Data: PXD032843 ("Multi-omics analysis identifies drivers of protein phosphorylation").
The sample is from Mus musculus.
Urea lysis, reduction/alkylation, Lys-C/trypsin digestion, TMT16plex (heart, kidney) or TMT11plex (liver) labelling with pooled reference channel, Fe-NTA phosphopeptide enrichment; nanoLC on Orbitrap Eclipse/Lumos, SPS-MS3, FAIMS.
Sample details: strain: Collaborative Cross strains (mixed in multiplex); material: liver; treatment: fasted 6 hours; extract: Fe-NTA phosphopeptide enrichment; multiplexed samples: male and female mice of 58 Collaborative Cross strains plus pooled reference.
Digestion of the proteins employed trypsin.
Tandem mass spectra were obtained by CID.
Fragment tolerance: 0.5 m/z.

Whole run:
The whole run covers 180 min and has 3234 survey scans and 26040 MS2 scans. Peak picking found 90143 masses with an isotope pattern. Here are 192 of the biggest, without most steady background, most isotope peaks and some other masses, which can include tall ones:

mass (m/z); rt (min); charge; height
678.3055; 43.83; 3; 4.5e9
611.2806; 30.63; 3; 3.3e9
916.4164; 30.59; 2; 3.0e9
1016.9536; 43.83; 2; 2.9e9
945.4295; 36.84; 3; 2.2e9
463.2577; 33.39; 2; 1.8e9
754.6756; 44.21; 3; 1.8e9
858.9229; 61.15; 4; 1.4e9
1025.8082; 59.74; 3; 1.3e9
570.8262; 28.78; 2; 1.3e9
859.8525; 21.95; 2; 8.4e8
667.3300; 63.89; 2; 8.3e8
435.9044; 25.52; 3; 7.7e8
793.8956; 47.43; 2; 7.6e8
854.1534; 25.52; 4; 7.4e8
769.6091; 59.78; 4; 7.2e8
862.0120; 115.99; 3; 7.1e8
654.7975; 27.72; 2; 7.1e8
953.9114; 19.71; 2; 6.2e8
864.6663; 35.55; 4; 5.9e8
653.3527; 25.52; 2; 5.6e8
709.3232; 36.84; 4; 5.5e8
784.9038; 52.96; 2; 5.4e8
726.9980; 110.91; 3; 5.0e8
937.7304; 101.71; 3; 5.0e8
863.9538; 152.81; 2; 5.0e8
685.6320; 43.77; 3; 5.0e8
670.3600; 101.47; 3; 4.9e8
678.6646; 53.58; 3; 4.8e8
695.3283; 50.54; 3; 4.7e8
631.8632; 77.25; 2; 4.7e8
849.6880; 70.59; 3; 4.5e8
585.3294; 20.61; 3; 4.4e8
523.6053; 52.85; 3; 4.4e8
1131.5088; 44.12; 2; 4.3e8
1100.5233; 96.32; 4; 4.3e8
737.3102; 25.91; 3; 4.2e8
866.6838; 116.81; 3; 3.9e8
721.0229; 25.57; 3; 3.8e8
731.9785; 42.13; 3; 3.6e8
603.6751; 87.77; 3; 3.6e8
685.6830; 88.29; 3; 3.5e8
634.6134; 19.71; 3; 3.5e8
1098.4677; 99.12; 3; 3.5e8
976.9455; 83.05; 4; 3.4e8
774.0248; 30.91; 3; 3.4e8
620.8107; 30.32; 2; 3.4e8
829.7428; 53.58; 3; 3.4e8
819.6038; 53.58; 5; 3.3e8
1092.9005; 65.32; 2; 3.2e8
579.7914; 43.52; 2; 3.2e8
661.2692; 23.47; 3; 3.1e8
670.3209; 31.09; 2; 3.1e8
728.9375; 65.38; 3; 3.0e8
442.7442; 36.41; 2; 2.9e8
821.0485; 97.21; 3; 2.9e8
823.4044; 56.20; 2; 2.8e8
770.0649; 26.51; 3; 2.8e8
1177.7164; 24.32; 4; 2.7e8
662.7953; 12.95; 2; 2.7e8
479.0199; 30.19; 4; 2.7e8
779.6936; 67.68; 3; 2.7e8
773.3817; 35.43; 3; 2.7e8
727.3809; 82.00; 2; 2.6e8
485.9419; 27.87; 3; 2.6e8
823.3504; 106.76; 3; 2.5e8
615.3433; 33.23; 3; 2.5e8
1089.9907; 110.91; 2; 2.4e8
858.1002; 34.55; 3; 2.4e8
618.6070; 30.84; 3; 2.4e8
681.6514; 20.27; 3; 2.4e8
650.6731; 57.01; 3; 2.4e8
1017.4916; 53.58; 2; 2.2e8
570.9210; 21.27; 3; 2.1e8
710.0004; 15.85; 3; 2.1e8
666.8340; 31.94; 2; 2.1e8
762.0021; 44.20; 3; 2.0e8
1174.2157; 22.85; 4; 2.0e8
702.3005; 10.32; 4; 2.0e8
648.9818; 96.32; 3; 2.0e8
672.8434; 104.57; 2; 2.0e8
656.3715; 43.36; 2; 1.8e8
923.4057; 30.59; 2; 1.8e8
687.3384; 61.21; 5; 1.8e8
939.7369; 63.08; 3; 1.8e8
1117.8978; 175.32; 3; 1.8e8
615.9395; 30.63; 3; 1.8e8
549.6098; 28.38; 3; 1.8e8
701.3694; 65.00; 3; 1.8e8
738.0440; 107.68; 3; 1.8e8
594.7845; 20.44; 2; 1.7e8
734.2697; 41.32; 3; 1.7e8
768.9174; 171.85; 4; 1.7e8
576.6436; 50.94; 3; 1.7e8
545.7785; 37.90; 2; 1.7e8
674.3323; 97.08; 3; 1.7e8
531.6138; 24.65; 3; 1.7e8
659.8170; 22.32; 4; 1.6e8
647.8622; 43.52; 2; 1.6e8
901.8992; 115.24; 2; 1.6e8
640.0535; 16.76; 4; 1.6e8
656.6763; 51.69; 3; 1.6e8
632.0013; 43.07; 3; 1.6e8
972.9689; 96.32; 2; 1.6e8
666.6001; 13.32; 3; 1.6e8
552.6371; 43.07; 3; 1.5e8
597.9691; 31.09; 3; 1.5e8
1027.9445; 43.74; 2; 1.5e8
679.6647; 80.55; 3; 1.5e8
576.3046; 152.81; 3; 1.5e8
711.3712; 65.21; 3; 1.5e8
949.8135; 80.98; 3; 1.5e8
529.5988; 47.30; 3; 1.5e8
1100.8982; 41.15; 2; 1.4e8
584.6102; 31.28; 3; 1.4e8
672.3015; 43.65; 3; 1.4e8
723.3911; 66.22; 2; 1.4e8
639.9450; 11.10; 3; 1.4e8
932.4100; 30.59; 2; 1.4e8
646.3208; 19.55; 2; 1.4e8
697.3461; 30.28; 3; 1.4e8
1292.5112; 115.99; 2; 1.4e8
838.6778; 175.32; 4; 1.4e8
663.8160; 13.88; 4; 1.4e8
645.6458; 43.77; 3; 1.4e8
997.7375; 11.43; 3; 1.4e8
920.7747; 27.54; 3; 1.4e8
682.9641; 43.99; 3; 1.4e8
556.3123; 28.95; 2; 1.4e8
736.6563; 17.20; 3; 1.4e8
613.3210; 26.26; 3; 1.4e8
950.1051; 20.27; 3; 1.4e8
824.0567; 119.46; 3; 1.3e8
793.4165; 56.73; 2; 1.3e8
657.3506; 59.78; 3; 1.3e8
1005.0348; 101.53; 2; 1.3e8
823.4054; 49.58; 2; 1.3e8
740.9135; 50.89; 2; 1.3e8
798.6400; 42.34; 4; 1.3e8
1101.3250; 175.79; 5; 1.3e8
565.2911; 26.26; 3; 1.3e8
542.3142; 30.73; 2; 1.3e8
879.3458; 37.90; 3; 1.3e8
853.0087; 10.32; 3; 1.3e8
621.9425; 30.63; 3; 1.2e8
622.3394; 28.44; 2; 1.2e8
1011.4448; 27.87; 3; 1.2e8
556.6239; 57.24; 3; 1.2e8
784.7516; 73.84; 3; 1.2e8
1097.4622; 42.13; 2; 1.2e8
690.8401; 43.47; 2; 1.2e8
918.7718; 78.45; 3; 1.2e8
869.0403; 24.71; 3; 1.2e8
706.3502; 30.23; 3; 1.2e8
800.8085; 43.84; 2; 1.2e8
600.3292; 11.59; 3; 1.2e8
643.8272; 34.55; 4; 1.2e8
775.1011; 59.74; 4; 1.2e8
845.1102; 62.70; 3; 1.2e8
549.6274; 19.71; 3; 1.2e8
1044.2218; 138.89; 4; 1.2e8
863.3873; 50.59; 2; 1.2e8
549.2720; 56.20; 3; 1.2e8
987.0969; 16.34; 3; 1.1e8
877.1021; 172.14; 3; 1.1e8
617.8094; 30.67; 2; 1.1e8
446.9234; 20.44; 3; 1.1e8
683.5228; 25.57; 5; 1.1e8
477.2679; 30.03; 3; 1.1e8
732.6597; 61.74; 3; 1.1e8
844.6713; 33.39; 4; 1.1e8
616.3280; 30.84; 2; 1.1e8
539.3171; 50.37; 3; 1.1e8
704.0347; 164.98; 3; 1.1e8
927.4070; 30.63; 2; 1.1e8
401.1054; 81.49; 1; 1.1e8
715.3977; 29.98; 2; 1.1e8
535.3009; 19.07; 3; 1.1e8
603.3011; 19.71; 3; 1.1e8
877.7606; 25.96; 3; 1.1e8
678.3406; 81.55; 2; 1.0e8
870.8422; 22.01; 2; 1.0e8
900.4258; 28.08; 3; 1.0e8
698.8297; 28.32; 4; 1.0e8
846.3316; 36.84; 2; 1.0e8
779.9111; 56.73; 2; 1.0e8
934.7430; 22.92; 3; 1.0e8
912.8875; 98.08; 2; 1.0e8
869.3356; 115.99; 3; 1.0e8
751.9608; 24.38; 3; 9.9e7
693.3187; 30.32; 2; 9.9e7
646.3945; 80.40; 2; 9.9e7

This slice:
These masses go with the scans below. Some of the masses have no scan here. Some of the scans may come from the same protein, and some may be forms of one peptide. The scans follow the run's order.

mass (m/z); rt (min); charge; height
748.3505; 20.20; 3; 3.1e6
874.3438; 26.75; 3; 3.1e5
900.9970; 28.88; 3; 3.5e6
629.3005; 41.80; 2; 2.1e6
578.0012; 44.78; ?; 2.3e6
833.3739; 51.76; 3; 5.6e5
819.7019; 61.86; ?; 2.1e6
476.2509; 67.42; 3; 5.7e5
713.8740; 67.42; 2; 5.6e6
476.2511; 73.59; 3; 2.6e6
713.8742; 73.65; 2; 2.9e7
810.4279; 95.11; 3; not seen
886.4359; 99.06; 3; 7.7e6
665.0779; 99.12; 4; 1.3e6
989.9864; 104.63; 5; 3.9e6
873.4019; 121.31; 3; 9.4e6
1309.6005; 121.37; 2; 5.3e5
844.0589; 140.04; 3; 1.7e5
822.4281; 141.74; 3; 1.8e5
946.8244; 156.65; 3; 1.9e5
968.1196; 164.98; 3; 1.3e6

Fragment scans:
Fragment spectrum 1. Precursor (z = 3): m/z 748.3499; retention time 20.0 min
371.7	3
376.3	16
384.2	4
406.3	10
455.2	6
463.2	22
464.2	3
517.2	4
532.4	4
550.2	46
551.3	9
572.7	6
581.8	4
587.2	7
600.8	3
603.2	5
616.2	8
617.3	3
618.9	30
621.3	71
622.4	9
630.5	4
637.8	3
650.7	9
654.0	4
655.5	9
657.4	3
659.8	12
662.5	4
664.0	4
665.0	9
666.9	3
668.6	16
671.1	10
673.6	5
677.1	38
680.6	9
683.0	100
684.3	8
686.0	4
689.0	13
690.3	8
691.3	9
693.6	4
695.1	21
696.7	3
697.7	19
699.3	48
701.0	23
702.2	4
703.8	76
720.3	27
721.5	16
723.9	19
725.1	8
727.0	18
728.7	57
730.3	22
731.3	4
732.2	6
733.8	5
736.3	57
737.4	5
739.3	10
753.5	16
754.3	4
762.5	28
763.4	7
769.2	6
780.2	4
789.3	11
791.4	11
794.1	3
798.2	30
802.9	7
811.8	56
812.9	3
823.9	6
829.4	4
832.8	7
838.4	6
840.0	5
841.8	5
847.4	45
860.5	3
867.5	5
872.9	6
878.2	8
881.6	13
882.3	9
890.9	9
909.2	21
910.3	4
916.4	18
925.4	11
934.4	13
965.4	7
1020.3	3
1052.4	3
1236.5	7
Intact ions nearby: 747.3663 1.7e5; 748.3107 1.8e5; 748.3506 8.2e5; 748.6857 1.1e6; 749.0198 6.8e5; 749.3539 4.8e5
Peak assignments: y1 at 376.3; y2 at 463.2; y3 at 550.2; y4 at 621.3; y5 at 720.3; y6 at 791.4; y8 at 965.4; y11 at 1236.5; y11²⁺ at 618.9; b4 at 769.2; b10²⁺ at 683.0; b11²⁺ at 727.0; b13²⁺ at 811.8; b14²⁺ at 847.4; b15²⁺ at 890.9; b16²⁺ at 934.4; y7-H2O at 860.5; y13-H3PO4²⁺ at 689.0; b5-H3PO4²⁺ at 371.7; b6-H3PO4²⁺ at 455.2; b14-H3PO4²⁺ at 798.2; b15-H3PO4²⁺ at 841.8; b16-H2O²⁺ at 925.4; b12²⁺ or b13-H3PO4²⁺ at 762.5; b15-NH3²⁺ or b15-H2O²⁺ at 882.3; y2+i at 464.2; y3+i at 551.3; y4+i at 622.4; y5+i at 721.5
Possible identities:
  (tmt)-TS(ph)RDAS(ph)PSSSSAVASSK(tmt) (prob. 0.75)
  (tmt)-T(ph)SRDAS(ph)PSSSSAVASSK(tmt) (prob. 0.15)
The peaks do not settle the modification site.

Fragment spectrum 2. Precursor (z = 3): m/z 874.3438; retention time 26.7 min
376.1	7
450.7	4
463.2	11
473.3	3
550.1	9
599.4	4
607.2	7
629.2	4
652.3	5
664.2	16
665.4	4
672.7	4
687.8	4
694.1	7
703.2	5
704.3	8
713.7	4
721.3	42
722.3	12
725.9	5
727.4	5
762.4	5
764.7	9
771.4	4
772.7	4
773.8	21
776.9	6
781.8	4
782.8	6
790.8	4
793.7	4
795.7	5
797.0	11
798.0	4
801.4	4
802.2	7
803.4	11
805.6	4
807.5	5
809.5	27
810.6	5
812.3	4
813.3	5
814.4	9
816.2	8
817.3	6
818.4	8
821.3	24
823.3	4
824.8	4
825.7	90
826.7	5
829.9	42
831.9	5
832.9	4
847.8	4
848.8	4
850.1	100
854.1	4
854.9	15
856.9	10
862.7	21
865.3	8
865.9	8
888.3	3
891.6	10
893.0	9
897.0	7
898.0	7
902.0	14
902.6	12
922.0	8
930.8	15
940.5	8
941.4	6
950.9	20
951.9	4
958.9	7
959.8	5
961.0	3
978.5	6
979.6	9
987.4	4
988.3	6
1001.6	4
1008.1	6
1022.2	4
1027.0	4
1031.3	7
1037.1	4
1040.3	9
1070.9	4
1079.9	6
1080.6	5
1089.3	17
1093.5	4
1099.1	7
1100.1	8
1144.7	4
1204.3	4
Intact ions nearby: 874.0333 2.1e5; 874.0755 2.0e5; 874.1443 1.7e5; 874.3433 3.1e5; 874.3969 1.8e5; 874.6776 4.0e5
Peak assignments: y1 at 376.1; y2 at 463.2; y3 at 550.1; y4 at 607.2; y5 at 664.2; y6 at 721.3; y8 at 978.5; y9 at 1093.5; y14²⁺ at 862.7; b13²⁺ at 764.7; b16²⁺ at 950.9; b17²⁺ at 979.6; b16-H3PO4²⁺ at 902.0; b18-H3PO4²⁺ at 958.9; b19-H3PO4²⁺ at 987.4; y5+i at 665.4; y6+i at 722.3
Possible identities:
  (ac)-MHGHGGYDSDFS(ph)DDEQGGGSSK(tmt) (prob. 0.50)
  (ac)-MHGHGGYDS(ph)DFSDDEQGGGSSK(tmt) (prob. 0.45)
The peaks do not settle the modification site.

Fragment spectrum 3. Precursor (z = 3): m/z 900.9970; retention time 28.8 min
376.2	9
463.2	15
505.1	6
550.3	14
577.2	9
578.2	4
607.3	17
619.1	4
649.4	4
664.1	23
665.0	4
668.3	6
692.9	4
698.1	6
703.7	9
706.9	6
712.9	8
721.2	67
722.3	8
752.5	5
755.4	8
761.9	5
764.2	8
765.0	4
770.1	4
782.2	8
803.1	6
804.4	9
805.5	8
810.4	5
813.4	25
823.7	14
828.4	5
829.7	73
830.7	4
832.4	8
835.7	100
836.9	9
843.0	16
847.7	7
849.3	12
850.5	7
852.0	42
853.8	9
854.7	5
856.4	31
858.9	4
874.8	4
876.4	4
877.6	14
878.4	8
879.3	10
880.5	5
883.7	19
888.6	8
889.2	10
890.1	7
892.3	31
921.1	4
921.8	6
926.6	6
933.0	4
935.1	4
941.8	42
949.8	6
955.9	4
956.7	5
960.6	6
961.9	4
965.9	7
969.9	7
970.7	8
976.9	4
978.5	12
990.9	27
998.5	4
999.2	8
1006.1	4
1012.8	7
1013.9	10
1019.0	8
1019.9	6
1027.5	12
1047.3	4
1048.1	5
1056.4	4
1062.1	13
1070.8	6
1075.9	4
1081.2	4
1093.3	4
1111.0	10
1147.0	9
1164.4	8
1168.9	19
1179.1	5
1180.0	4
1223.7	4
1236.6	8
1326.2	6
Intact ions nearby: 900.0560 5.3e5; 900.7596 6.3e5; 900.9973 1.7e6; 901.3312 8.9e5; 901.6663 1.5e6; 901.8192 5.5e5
Peak assignments: y1 at 376.2; y2 at 463.2; y3 at 550.3; y4 at 607.3; y6 at 721.2; y7 at 849.3; y8 at 978.5; y12²⁺ at 761.9; b4 at 505.1; b6 at 619.1; b7 at 782.2; b16²⁺ at 990.9; y20-H3PO4²⁺ at 1147.0; b7-H2O at 764.2; b8-H2O at 879.3; b12-H3PO4²⁺ at 698.1; b14-H3PO4²⁺ at 813.4; b15-H3PO4²⁺ at 877.6; b16-H3PO4²⁺ at 941.8; b19-H3PO4²⁺ at 1027.5; b20-H2O²⁺ at 1111.0; b11²⁺ or y5 at 664.1; y6+i at 722.3; y7+i at 850.5; b8-H2O+i at 880.5
Possible identities:
  (ac)-MHGHGGYDS(ph)DFS(ph)DDEQGGGSSK(tmt) (prob. 0.95)

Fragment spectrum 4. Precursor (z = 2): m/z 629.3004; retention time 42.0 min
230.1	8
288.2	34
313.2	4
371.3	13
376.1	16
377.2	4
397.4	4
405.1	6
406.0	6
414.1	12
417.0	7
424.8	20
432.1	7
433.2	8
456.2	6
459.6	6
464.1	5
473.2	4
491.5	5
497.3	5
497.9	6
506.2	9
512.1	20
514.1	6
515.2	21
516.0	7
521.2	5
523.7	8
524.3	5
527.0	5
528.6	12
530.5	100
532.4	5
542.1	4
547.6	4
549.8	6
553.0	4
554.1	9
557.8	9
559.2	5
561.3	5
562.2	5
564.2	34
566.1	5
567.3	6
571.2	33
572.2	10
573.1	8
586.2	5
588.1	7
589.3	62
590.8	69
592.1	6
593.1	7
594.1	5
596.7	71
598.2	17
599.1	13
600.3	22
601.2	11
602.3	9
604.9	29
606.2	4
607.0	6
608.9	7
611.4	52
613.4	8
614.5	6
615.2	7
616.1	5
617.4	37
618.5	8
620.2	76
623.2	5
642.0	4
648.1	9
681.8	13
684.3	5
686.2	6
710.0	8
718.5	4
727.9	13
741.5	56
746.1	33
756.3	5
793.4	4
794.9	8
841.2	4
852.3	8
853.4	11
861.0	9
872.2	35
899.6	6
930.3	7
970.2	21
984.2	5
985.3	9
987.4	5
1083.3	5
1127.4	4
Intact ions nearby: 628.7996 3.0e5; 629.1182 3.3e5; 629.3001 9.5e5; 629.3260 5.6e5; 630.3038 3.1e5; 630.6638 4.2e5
Peak assignments: y2 at 288.2; y4 at 530.5; y6 at 746.1; b2 at 512.1; b4 at 727.9; b5 at 841.2; b6 at 970.2; b7 at 1083.3; b2-H3PO4 at 414.1; b6-H3PO4 at 872.2; b7-H3PO4 at 985.3; a3 at 571.2; precursor-H2O²⁺ at 620.2
Possible identities:
  (tmt)-S(ph)DSELELR (prob. 0.99)

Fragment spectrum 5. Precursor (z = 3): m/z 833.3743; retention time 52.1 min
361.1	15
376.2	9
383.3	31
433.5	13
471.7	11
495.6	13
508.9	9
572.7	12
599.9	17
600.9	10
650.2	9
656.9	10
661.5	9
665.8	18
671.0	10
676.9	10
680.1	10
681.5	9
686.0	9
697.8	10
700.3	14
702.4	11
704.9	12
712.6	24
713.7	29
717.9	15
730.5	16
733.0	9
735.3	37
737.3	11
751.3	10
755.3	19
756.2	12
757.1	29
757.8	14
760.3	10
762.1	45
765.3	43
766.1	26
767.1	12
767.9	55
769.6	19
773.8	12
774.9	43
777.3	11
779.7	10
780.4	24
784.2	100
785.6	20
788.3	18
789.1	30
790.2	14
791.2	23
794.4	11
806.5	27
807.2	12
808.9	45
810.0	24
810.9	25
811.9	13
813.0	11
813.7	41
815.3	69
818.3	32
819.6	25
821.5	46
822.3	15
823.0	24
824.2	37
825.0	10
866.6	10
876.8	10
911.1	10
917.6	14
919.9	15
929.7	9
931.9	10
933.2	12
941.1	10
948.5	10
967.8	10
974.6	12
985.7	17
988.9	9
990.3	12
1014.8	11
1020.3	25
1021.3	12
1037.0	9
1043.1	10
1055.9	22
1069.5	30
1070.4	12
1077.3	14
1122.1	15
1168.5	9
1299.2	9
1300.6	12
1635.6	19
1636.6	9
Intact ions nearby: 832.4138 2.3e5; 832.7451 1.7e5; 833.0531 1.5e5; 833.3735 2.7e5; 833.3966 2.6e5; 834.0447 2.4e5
Peak assignments: y3 at 361.1; y7 at 765.3; y7²⁺ at 383.3; y19²⁺ at 967.8; b12²⁺ at 704.9; b14²⁺ at 824.2; b19²⁺ at 1069.5; b14-H3PO4²⁺ at 774.9; b15-H3PO4²⁺ at 818.3; y7+i at 766.1
Possible identities:
  (tmt)-C(cam)SSLGNAASSEDT(ph)GSPPPIADR (prob. 0.50)
  (tmt)-C(cam)SSLGNAASSEDTGS(ph)PPPIADR (prob. 0.25)
  (tmt)-C(cam)SSLGNAASS(ph)EDTGSPPPIADR (prob. 0.10)
The peaks do not settle the modification site.

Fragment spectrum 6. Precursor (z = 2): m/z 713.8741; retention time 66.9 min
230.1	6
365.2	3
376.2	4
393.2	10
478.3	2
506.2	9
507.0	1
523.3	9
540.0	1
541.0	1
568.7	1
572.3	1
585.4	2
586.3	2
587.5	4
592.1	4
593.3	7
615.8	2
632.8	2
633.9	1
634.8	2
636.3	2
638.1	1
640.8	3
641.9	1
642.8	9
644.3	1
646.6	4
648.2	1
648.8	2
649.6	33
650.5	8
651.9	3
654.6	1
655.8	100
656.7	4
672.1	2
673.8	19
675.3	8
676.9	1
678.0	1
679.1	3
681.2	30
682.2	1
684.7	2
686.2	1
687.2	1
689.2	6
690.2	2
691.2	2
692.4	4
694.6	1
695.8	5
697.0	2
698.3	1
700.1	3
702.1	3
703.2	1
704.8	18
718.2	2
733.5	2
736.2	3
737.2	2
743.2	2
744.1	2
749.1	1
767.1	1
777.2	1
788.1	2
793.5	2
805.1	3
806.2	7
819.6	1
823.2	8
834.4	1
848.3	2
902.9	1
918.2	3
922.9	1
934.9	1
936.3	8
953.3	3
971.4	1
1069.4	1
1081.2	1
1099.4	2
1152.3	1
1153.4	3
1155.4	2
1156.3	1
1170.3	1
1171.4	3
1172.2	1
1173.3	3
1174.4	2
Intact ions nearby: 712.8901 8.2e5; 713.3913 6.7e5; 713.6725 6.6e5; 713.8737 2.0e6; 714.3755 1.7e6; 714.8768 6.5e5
Peak assignments: y1 at 376.2; y2 at 523.3; b1 at 393.2; b2 at 506.2; b3 at 593.3; a1 at 365.2; a2 at 478.3; precursor-H2O²⁺ at 704.8; b2+i at 507.0
Possible identities:
  (tmt)-YISGSS(ph)FK(tmt) (prob. 0.95)

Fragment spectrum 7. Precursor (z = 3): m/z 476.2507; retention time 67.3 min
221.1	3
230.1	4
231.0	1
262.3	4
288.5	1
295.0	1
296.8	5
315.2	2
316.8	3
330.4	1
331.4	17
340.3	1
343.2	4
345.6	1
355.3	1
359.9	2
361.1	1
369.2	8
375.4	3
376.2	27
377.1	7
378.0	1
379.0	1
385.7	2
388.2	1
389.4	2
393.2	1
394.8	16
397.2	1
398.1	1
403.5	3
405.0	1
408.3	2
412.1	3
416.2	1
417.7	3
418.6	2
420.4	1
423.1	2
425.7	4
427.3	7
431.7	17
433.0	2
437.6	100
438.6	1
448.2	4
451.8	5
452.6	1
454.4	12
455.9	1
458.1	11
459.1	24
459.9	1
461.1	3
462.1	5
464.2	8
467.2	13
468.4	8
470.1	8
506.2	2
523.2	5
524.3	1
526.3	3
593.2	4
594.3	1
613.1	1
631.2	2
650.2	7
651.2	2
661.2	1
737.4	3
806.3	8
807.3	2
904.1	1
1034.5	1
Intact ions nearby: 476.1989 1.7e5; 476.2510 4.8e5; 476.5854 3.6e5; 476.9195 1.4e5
Same neutral mass as scan 6, at another charge and at about the same time. Recurring here: that scan's b3, y1 and y2.
Peak assignments: y1 at 376.2; y2 at 523.2; y2²⁺ at 262.3; y4²⁺ at 389.4; y5²⁺ at 417.7; y6²⁺ at 461.1; b3 at 593.2; b4 at 650.2; b5 at 737.4; b7²⁺ at 526.3; y3-H3PO4²⁺ at 296.8; y6-H3PO4²⁺ at 412.1; b4-H2O²⁺ at 316.8; b6-H3PO4 at 806.3; precursor-H2O³⁺ at 470.1; y1+i at 377.1; y2+i at 524.3; b3+i at 594.3; b4+i at 651.2; b6-H3PO4+i at 807.3
Possible identities:
  (tmt)-YISGSS(ph)FK(tmt) (prob. 0.95)

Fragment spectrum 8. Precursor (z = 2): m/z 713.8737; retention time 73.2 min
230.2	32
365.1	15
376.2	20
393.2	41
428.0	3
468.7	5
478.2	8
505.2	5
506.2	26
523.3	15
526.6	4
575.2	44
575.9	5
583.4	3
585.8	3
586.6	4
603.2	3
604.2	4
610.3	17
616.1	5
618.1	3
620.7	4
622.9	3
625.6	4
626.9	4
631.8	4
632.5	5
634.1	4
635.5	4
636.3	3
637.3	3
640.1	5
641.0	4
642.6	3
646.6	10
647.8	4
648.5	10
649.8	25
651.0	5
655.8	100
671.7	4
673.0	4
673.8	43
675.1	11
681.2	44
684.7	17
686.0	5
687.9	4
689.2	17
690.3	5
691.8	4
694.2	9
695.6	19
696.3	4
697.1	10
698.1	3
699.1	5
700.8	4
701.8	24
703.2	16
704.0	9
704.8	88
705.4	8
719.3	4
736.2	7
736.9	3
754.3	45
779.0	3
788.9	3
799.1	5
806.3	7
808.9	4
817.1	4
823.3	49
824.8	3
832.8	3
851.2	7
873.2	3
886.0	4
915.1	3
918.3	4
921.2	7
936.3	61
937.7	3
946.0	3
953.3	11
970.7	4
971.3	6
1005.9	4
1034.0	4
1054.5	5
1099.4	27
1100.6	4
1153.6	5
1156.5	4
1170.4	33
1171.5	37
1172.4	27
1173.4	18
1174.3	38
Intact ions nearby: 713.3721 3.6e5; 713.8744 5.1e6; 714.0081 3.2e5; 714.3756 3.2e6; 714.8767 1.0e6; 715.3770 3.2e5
Same precursor as scan 6, but 6 min later. A modification may sit on another residue here, which would move the fragments between the two sites. Shared peaks include scan 6's b1, b2, y1 and y2.
Peak assignments: y1 at 376.2; y2 at 523.3; y3 at 610.3; y5 at 754.3; b1 at 393.2; b2 at 506.2; y6-H3PO4 at 823.3; b3-H3PO4 at 575.2; b5-H3PO4 at 719.3; b6-H3PO4 at 806.3; b7-H3PO4 at 953.3; a1 at 365.1; a2 at 478.2; precursor-H2O²⁺ at 704.8
Possible identities:
  (tmt)-YIS(ph)GSSFK(tmt) (prob. 0.99)

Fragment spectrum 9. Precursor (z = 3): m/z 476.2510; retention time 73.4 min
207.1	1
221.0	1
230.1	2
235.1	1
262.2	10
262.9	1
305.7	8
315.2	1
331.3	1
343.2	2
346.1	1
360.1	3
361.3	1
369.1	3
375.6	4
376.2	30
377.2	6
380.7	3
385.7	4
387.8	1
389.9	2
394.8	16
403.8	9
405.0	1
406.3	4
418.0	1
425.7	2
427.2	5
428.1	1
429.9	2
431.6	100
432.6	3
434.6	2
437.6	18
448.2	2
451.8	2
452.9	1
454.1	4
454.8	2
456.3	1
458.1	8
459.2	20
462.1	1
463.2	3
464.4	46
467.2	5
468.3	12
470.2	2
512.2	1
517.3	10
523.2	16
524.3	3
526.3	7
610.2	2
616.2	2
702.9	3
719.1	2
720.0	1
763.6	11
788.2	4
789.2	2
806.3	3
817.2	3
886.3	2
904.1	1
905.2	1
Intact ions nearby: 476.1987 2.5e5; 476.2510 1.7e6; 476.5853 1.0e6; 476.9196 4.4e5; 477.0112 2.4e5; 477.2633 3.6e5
Same precursor as scan 7, but 6 min later. A modification may sit on another residue here, which would move the fragments between the two sites. Recurring here: that scan's b7²⁺, y1, y2 and y2²⁺.
Peak assignments: y1 at 376.2; y2 at 523.2; y2²⁺ at 262.2; y3²⁺ at 305.7; b5 at 817.2; b7²⁺ at 526.3; b6-H3PO4 at 806.3; b6-H3PO4²⁺ at 403.8; b7-H2O²⁺ at 517.3; y1+i at 377.2; y2+i at 524.3
Possible identities:
  (tmt)-YIS(ph)GSSFK(tmt) (prob. 0.70)
  (tmt)-YISGS(ph)SFK(tmt) (prob. 0.20)
The peaks do not settle the modification site.

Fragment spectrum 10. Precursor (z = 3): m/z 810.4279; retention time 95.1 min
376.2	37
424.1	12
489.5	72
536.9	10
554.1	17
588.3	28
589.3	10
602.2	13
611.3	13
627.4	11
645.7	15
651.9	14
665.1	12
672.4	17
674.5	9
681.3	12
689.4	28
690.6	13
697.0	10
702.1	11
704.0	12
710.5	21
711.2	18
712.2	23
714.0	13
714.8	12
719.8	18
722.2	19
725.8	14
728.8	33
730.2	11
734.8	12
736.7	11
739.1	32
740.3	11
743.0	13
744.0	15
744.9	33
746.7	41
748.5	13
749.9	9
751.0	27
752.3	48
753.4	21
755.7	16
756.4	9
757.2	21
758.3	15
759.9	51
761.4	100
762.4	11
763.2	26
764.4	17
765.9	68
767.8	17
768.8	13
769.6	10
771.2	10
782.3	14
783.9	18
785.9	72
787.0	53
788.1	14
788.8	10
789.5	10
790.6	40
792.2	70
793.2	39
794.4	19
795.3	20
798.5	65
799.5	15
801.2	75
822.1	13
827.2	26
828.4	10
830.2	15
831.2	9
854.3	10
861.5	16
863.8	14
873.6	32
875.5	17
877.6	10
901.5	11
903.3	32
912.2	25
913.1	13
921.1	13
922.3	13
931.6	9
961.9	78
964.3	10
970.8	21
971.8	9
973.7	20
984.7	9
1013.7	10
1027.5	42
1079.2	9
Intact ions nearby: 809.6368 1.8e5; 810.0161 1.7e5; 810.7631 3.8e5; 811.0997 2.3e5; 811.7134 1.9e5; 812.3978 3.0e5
Peak assignments: y1 at 376.2; y2 at 489.5; y3 at 588.3; y4 at 689.4; y6 at 875.5; y12²⁺ at 785.9; y16²⁺ at 1013.7; b17²⁺ at 1027.5; b12-H3PO4²⁺ at 728.8; y3+i at 589.3
Possible identities:
  (tmt)-SSLRGEAENAT(ph)EVSTVLK(tmt) (prob. 0.50)
  (tmt)-SSLRGEAENATEVS(ph)TVLK(tmt) (prob. 0.25)
  (tmt)-SS(ph)LRGEAENATEVSTVLK(tmt) (prob. 0.15)
The peaks do not settle the modification site.

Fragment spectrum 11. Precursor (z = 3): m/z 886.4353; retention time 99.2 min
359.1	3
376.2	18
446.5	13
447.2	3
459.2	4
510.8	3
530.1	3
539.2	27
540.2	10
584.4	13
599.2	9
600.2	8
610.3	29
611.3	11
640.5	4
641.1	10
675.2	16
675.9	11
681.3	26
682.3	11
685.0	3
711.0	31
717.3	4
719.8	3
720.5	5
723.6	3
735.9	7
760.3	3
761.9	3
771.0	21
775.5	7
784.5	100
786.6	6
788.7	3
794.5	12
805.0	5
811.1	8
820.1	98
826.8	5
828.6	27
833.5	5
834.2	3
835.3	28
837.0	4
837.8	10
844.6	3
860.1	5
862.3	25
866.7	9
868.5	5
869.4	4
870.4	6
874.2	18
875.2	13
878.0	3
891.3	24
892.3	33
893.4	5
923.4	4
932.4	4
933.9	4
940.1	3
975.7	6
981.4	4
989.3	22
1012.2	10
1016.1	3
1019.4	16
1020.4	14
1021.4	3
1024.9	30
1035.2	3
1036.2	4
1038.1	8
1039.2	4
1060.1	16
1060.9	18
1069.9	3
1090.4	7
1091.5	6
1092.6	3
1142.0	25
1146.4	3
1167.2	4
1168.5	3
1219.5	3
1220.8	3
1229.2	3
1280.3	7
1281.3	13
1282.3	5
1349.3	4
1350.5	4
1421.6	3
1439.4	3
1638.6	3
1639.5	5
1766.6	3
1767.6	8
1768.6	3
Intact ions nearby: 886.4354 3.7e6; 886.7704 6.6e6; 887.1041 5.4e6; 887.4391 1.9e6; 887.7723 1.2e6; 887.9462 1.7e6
Peak assignments: y1 at 376.2; y2 at 539.2; y4 at 681.3; y5 at 794.5; y6 at 891.3; y6²⁺ at 446.5; y7 at 1019.4; y8 at 1090.4; y9 at 1219.5; b2 at 530.1; b6 at 1038.1; b7 at 1167.2; b7²⁺ at 584.4; b8 at 1280.3; b8²⁺ at 641.1; b10²⁺ at 719.8; b11²⁺ at 784.5; b12 at 1638.6; b12²⁺ at 820.1; b13 at 1766.6; b15²⁺ at 989.3; b16²⁺ at 1024.9; b17²⁺ at 1060.1; b18²⁺ at 1142.0; y1-NH3 at 359.1; b3-H3PO4 at 599.2; b9-H2O²⁺ at 675.2; b10-H2O²⁺ at 711.0; b12-H3PO4²⁺ at 771.0; b13-H3PO4²⁺ at 835.3; b16-H3PO4²⁺ at 975.7; y3 or y9²⁺ at 610.3; y2+i at 540.2; y4+i at 682.3; b6+i at 1039.2; y8+i at 1091.5
Possible identities:
  (tmt)-HYS(ph)PEDELSAEAQPIAAYK(tmt) (prob. 0.90)

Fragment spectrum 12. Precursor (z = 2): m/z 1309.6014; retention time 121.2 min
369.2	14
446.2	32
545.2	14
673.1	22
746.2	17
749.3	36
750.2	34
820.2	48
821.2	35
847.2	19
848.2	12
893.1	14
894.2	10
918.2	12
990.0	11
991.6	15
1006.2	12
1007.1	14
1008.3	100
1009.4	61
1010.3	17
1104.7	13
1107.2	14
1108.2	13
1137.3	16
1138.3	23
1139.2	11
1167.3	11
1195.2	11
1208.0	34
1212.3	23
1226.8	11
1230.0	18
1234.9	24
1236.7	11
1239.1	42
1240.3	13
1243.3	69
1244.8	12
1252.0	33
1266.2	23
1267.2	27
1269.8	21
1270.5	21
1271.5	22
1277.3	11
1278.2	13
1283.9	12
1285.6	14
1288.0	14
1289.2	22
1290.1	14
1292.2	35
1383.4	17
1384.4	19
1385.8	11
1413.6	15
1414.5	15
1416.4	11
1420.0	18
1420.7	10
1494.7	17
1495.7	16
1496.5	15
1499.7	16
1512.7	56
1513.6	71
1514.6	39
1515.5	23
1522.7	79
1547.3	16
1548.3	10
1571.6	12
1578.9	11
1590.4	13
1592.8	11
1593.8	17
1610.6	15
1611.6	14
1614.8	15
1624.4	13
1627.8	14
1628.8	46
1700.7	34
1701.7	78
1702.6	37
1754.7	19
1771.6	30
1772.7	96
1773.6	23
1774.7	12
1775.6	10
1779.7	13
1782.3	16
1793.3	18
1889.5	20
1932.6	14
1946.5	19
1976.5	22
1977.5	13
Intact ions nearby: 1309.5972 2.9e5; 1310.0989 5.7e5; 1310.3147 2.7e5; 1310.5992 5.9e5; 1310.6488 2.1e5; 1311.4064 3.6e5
Peak assignments: y3 at 369.2; y7 at 847.2; y8 at 918.2; y14 at 1610.6; b2 at 446.2; b3 at 545.2; b5 at 746.2; b7 at 1008.3; b8 at 1137.3; b10 at 1413.6; b12 at 1571.6; b13 at 1700.7; b14 at 1771.6; y7-H3PO4 at 749.3; y14-H3PO4 at 1512.7; b14-NH3 at 1754.7; y7+i at 848.2; b7+i at 1009.4; b10+i at 1414.5; y14+i at 1611.6
Possible identities:
  (tmt)-TDVSNFDEEFTGEAPTLS(ph)PPR (prob. 0.85)
  (tmt)-TDVSNFDEEFTGEAPT(ph)LSPPR (prob. 0.10)
The peaks do not settle the modification site.

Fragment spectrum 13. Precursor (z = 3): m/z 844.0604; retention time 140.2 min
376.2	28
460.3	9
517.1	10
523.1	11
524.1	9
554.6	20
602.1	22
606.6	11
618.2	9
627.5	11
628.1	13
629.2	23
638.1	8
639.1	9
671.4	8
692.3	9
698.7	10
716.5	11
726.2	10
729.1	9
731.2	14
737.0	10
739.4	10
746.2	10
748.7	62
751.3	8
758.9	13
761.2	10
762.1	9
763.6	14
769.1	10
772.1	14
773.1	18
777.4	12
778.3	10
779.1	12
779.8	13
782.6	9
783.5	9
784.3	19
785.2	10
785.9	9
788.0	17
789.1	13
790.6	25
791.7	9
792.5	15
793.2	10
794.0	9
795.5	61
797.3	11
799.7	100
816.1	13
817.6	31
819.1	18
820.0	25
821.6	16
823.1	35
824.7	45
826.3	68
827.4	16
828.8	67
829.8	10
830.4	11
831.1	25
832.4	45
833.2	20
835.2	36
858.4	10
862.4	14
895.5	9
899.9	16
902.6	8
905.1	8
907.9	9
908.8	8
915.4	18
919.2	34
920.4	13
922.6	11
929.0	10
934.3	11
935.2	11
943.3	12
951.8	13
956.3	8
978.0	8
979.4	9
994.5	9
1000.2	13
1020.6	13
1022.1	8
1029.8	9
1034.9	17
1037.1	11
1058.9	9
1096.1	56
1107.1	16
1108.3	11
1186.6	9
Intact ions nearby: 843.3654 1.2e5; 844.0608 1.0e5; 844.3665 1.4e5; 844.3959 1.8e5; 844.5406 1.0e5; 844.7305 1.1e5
Peak assignments: y1 at 376.2; y5 at 934.3; y12²⁺ at 899.9; b10²⁺ at 748.7
Possible identities:
  (tmt)-ENMQVFEFQLTS(ph)EDM(ox)K(tmt) (prob. 0.55)
  (tmt)-ENMQVFEFQLT(ph)SEDM(ox)K(tmt) (prob. 0.05)
The peaks do not settle the modification site.

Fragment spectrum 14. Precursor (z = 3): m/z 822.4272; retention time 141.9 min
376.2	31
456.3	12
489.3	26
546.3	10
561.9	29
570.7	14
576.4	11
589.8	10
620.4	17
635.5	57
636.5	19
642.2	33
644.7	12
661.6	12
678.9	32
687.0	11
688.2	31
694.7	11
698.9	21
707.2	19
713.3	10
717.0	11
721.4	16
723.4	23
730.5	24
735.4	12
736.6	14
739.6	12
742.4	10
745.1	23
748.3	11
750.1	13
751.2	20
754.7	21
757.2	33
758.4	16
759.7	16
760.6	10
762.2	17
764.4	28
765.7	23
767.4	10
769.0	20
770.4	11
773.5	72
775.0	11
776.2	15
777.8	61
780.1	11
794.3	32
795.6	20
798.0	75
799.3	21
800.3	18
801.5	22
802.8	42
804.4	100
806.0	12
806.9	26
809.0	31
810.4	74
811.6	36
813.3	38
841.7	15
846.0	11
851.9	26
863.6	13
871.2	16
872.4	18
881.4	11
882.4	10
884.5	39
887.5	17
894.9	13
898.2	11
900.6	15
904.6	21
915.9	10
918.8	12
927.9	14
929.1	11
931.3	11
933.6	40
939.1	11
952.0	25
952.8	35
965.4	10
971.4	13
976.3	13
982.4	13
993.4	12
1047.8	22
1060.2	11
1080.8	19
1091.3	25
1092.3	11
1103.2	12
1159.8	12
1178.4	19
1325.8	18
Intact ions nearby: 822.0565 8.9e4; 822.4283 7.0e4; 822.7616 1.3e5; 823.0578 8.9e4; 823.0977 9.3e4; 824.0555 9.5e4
Peak assignments: y6 at 642.2; y7 at 809.0; y10 at 1091.3; y11 at 1178.4; y11²⁺ at 589.8; y14²⁺ at 742.4; b2 at 456.3; b6 at 810.4; b7 at 881.4; b8 at 982.4; b12²⁺ at 688.2; b13²⁺ at 736.6; y10-H3PO4 at 993.4; b11-H2O²⁺ at 635.5; b12-H2O²⁺ at 678.9; y9-H2O or b19-H3PO4²⁺ at 976.3; b6+i at 811.6; y10+i at 1092.3
Possible identities:
  (tmt)-LIPSAVATGTFSPNAS(ph)PGAEIR (prob. 0.90)

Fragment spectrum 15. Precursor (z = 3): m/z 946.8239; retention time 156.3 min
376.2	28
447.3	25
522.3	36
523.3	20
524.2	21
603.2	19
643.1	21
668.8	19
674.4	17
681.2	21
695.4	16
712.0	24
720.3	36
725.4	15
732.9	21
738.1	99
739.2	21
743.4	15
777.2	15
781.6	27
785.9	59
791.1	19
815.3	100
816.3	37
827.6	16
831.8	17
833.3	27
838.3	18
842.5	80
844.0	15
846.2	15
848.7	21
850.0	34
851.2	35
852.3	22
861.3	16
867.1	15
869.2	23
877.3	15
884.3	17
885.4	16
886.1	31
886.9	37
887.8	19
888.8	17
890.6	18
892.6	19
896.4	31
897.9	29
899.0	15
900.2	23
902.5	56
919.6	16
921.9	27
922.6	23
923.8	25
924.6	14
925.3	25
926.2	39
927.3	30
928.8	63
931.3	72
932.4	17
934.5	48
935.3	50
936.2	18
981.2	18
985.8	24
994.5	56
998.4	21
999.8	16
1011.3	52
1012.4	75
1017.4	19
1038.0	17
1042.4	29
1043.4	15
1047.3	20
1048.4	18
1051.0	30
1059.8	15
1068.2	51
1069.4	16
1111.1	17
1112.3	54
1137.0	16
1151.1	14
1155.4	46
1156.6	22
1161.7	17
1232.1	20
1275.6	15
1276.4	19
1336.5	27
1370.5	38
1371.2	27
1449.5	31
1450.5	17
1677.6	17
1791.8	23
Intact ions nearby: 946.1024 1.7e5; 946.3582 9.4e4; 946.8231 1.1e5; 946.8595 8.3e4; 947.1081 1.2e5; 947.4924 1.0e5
Peak assignments: y1 at 376.2; y2 at 447.3; y4 at 681.2; y5 at 738.1; y6 at 851.2; y8 at 1047.3; y8²⁺ at 524.2; y10 at 1276.4; y11²⁺ at 695.4; y14²⁺ at 850.0; b3 at 643.1; b5 at 886.1; b9 at 1336.5; b10 at 1449.5; b10²⁺ at 725.4; b11²⁺ at 781.6; b12 at 1677.6; b13 at 1791.8; b13²⁺ at 896.4; b15²⁺ at 994.5; b16²⁺ at 1051.0; y6-H2O at 833.3; y15-H3PO4²⁺ at 884.3; b5-NH3 at 869.2; b11-H3PO4²⁺ at 732.9; b20²⁺ or y20-H2O²⁺ at 1232.1; y5+i at 739.2; y6+i at 852.3; b10+i at 1450.5
Possible identities:
  (tmt)-QWVDQSS(ph)PVLLDNPVLGSM(ox)AK(tmt) (prob. 0.80)
  (tmt)-QWVDQS(ph)SPVLLDNPVLGSM(ox)AK(tmt) (prob. 0.15)
The peaks do not settle the modification site.

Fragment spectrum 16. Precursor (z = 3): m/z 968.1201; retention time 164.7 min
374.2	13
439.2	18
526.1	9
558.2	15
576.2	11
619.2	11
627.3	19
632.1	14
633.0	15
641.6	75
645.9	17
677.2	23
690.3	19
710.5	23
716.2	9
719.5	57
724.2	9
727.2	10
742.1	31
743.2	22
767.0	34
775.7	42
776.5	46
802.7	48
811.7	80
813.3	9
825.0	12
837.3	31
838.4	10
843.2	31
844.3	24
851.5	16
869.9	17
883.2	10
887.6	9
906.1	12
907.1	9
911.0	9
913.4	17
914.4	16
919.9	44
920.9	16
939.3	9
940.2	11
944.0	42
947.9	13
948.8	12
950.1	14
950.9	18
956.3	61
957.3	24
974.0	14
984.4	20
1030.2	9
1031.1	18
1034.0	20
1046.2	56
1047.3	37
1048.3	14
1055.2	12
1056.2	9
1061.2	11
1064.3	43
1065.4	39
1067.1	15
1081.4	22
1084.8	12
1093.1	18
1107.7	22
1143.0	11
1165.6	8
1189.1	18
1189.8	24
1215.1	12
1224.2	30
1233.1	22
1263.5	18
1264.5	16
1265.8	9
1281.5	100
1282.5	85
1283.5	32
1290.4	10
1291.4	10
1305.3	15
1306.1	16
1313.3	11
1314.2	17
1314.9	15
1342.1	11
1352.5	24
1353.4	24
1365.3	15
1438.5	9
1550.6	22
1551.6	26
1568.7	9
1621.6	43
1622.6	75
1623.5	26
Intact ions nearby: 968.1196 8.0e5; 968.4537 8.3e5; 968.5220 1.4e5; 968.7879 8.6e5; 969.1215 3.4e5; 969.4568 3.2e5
Peak assignments: y3 at 439.2; y4 at 526.1; y5 at 627.3; y6 at 742.1; y7 at 843.2; y8 at 956.3; y11 at 1281.5; y11²⁺ at 641.6; y12 at 1352.5; y12²⁺ at 677.2; y16²⁺ at 919.9; b5 at 906.1; b7 at 1064.3; b9 at 1290.4; b11 at 1550.6; b11²⁺ at 775.7; b12 at 1621.6; b12²⁺ at 811.7; b15²⁺ at 974.0; b16²⁺ at 1030.2; b19²⁺ at 1189.1; b21²⁺ at 1314.2; y8-NH3 at 939.3; b7-H2O at 1046.2; y8+i at 957.3; b7-H2O+i at 1047.3; y11+i at 1282.5; y12+i at 1353.4; b11+i at 1551.6
Possible identities:
  (tmt)-TS(ph)TFC(cam)GTPEFLAPEVLTDTSYTR (prob. 0.50)
  (tmt)-TST(ph)FC(cam)GTPEFLAPEVLTDTSYTR (prob. 0.25)
  (tmt)-T(ph)STFC(cam)GTPEFLAPEVLTDTSYTR (prob. 0.15)
  (tmt)-TSTFC(cam)GT(ph)PEFLAPEVLTDTSYTR (prob. 0.10)
The peaks do not settle the modification site.

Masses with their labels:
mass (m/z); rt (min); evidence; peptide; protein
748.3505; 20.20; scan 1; (tmt)-TS(ph)RDAS(ph)PSSSSAVASSK(tmt) (site uncertain); Pphln1
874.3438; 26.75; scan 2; (ac)-MHGHGGYDSDFS(ph)DDEQGGGSSK(tmt) (site uncertain); Fra10ac1
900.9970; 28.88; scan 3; (ac)-MHGHGGYDS(ph)DFS(ph)DDEQGGGSSK(tmt); Fra10ac1
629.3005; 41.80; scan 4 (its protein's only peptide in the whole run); (tmt)-S(ph)DSELELR; Lpin3 (rests on one peptide)
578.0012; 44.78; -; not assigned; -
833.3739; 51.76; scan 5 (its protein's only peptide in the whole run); (tmt)-C(cam)SSLGNAASSEDT(ph)GSPPPIADR (site uncertain); Mettl18 (rests on one peptide)
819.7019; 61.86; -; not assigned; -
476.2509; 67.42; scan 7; (tmt)-YISGSS(ph)FK(tmt); Akr1c6
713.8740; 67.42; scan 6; (tmt)-YISGSS(ph)FK(tmt); Akr1c6
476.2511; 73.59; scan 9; (tmt)-YIS(ph)GSSFK(tmt) (site uncertain); Akr1c6
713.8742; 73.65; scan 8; (tmt)-YIS(ph)GSSFK(tmt); Akr1c6
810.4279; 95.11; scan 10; (tmt)-SSLRGEAENAT(ph)EVSTVLK(tmt) (site uncertain); Pkn1
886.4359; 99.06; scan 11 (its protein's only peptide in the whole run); (tmt)-HYS(ph)PEDELSAEAQPIAAYK(tmt); Aak1 (rests on one peptide)
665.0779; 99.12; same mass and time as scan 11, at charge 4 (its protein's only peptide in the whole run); (tmt)-HYS(ph)PEDELSAEAQPIAAYK(tmt); Aak1 (rests on one peptide)
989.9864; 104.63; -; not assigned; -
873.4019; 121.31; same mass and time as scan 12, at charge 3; (tmt)-TDVSNFDEEFTGEAPTLS(ph)PPR (site uncertain); Pkn1
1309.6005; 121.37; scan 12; (tmt)-TDVSNFDEEFTGEAPTLS(ph)PPR (site uncertain); Pkn1
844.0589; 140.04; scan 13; (tmt)-ENMQVFEFQLTS(ph)EDM(ox)K(tmt) (uncertain); Akr1c6, if the peptide is right
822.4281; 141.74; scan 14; (tmt)-LIPSAVATGTFSPNAS(ph)PGAEIR; Pkn1
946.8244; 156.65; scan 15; (tmt)-QWVDQSS(ph)PVLLDNPVLGSM(ox)AK(tmt) (site uncertain); Akr1c6
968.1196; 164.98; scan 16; (tmt)-TS(ph)TFC(cam)GTPEFLAPEVLTDTSYTR (site uncertain); Pkn1

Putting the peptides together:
- Scans 6, 7, 8, 9 and 15: 2 peptides of Estradiol 17 beta-dehydrogenase 5 (Akr1c6, P70694). These scans cover residues 226-246 and 305-312 of its 323 residues. Scan 13 may belong here too.
- Scans 10, 12, 14 and 16: 4 peptides of Serine/threonine-protein kinase N1 (Pkn1, P70268). These scans cover residues 382-399, 525-546, 776-798 and 903-923 of its 946 residues.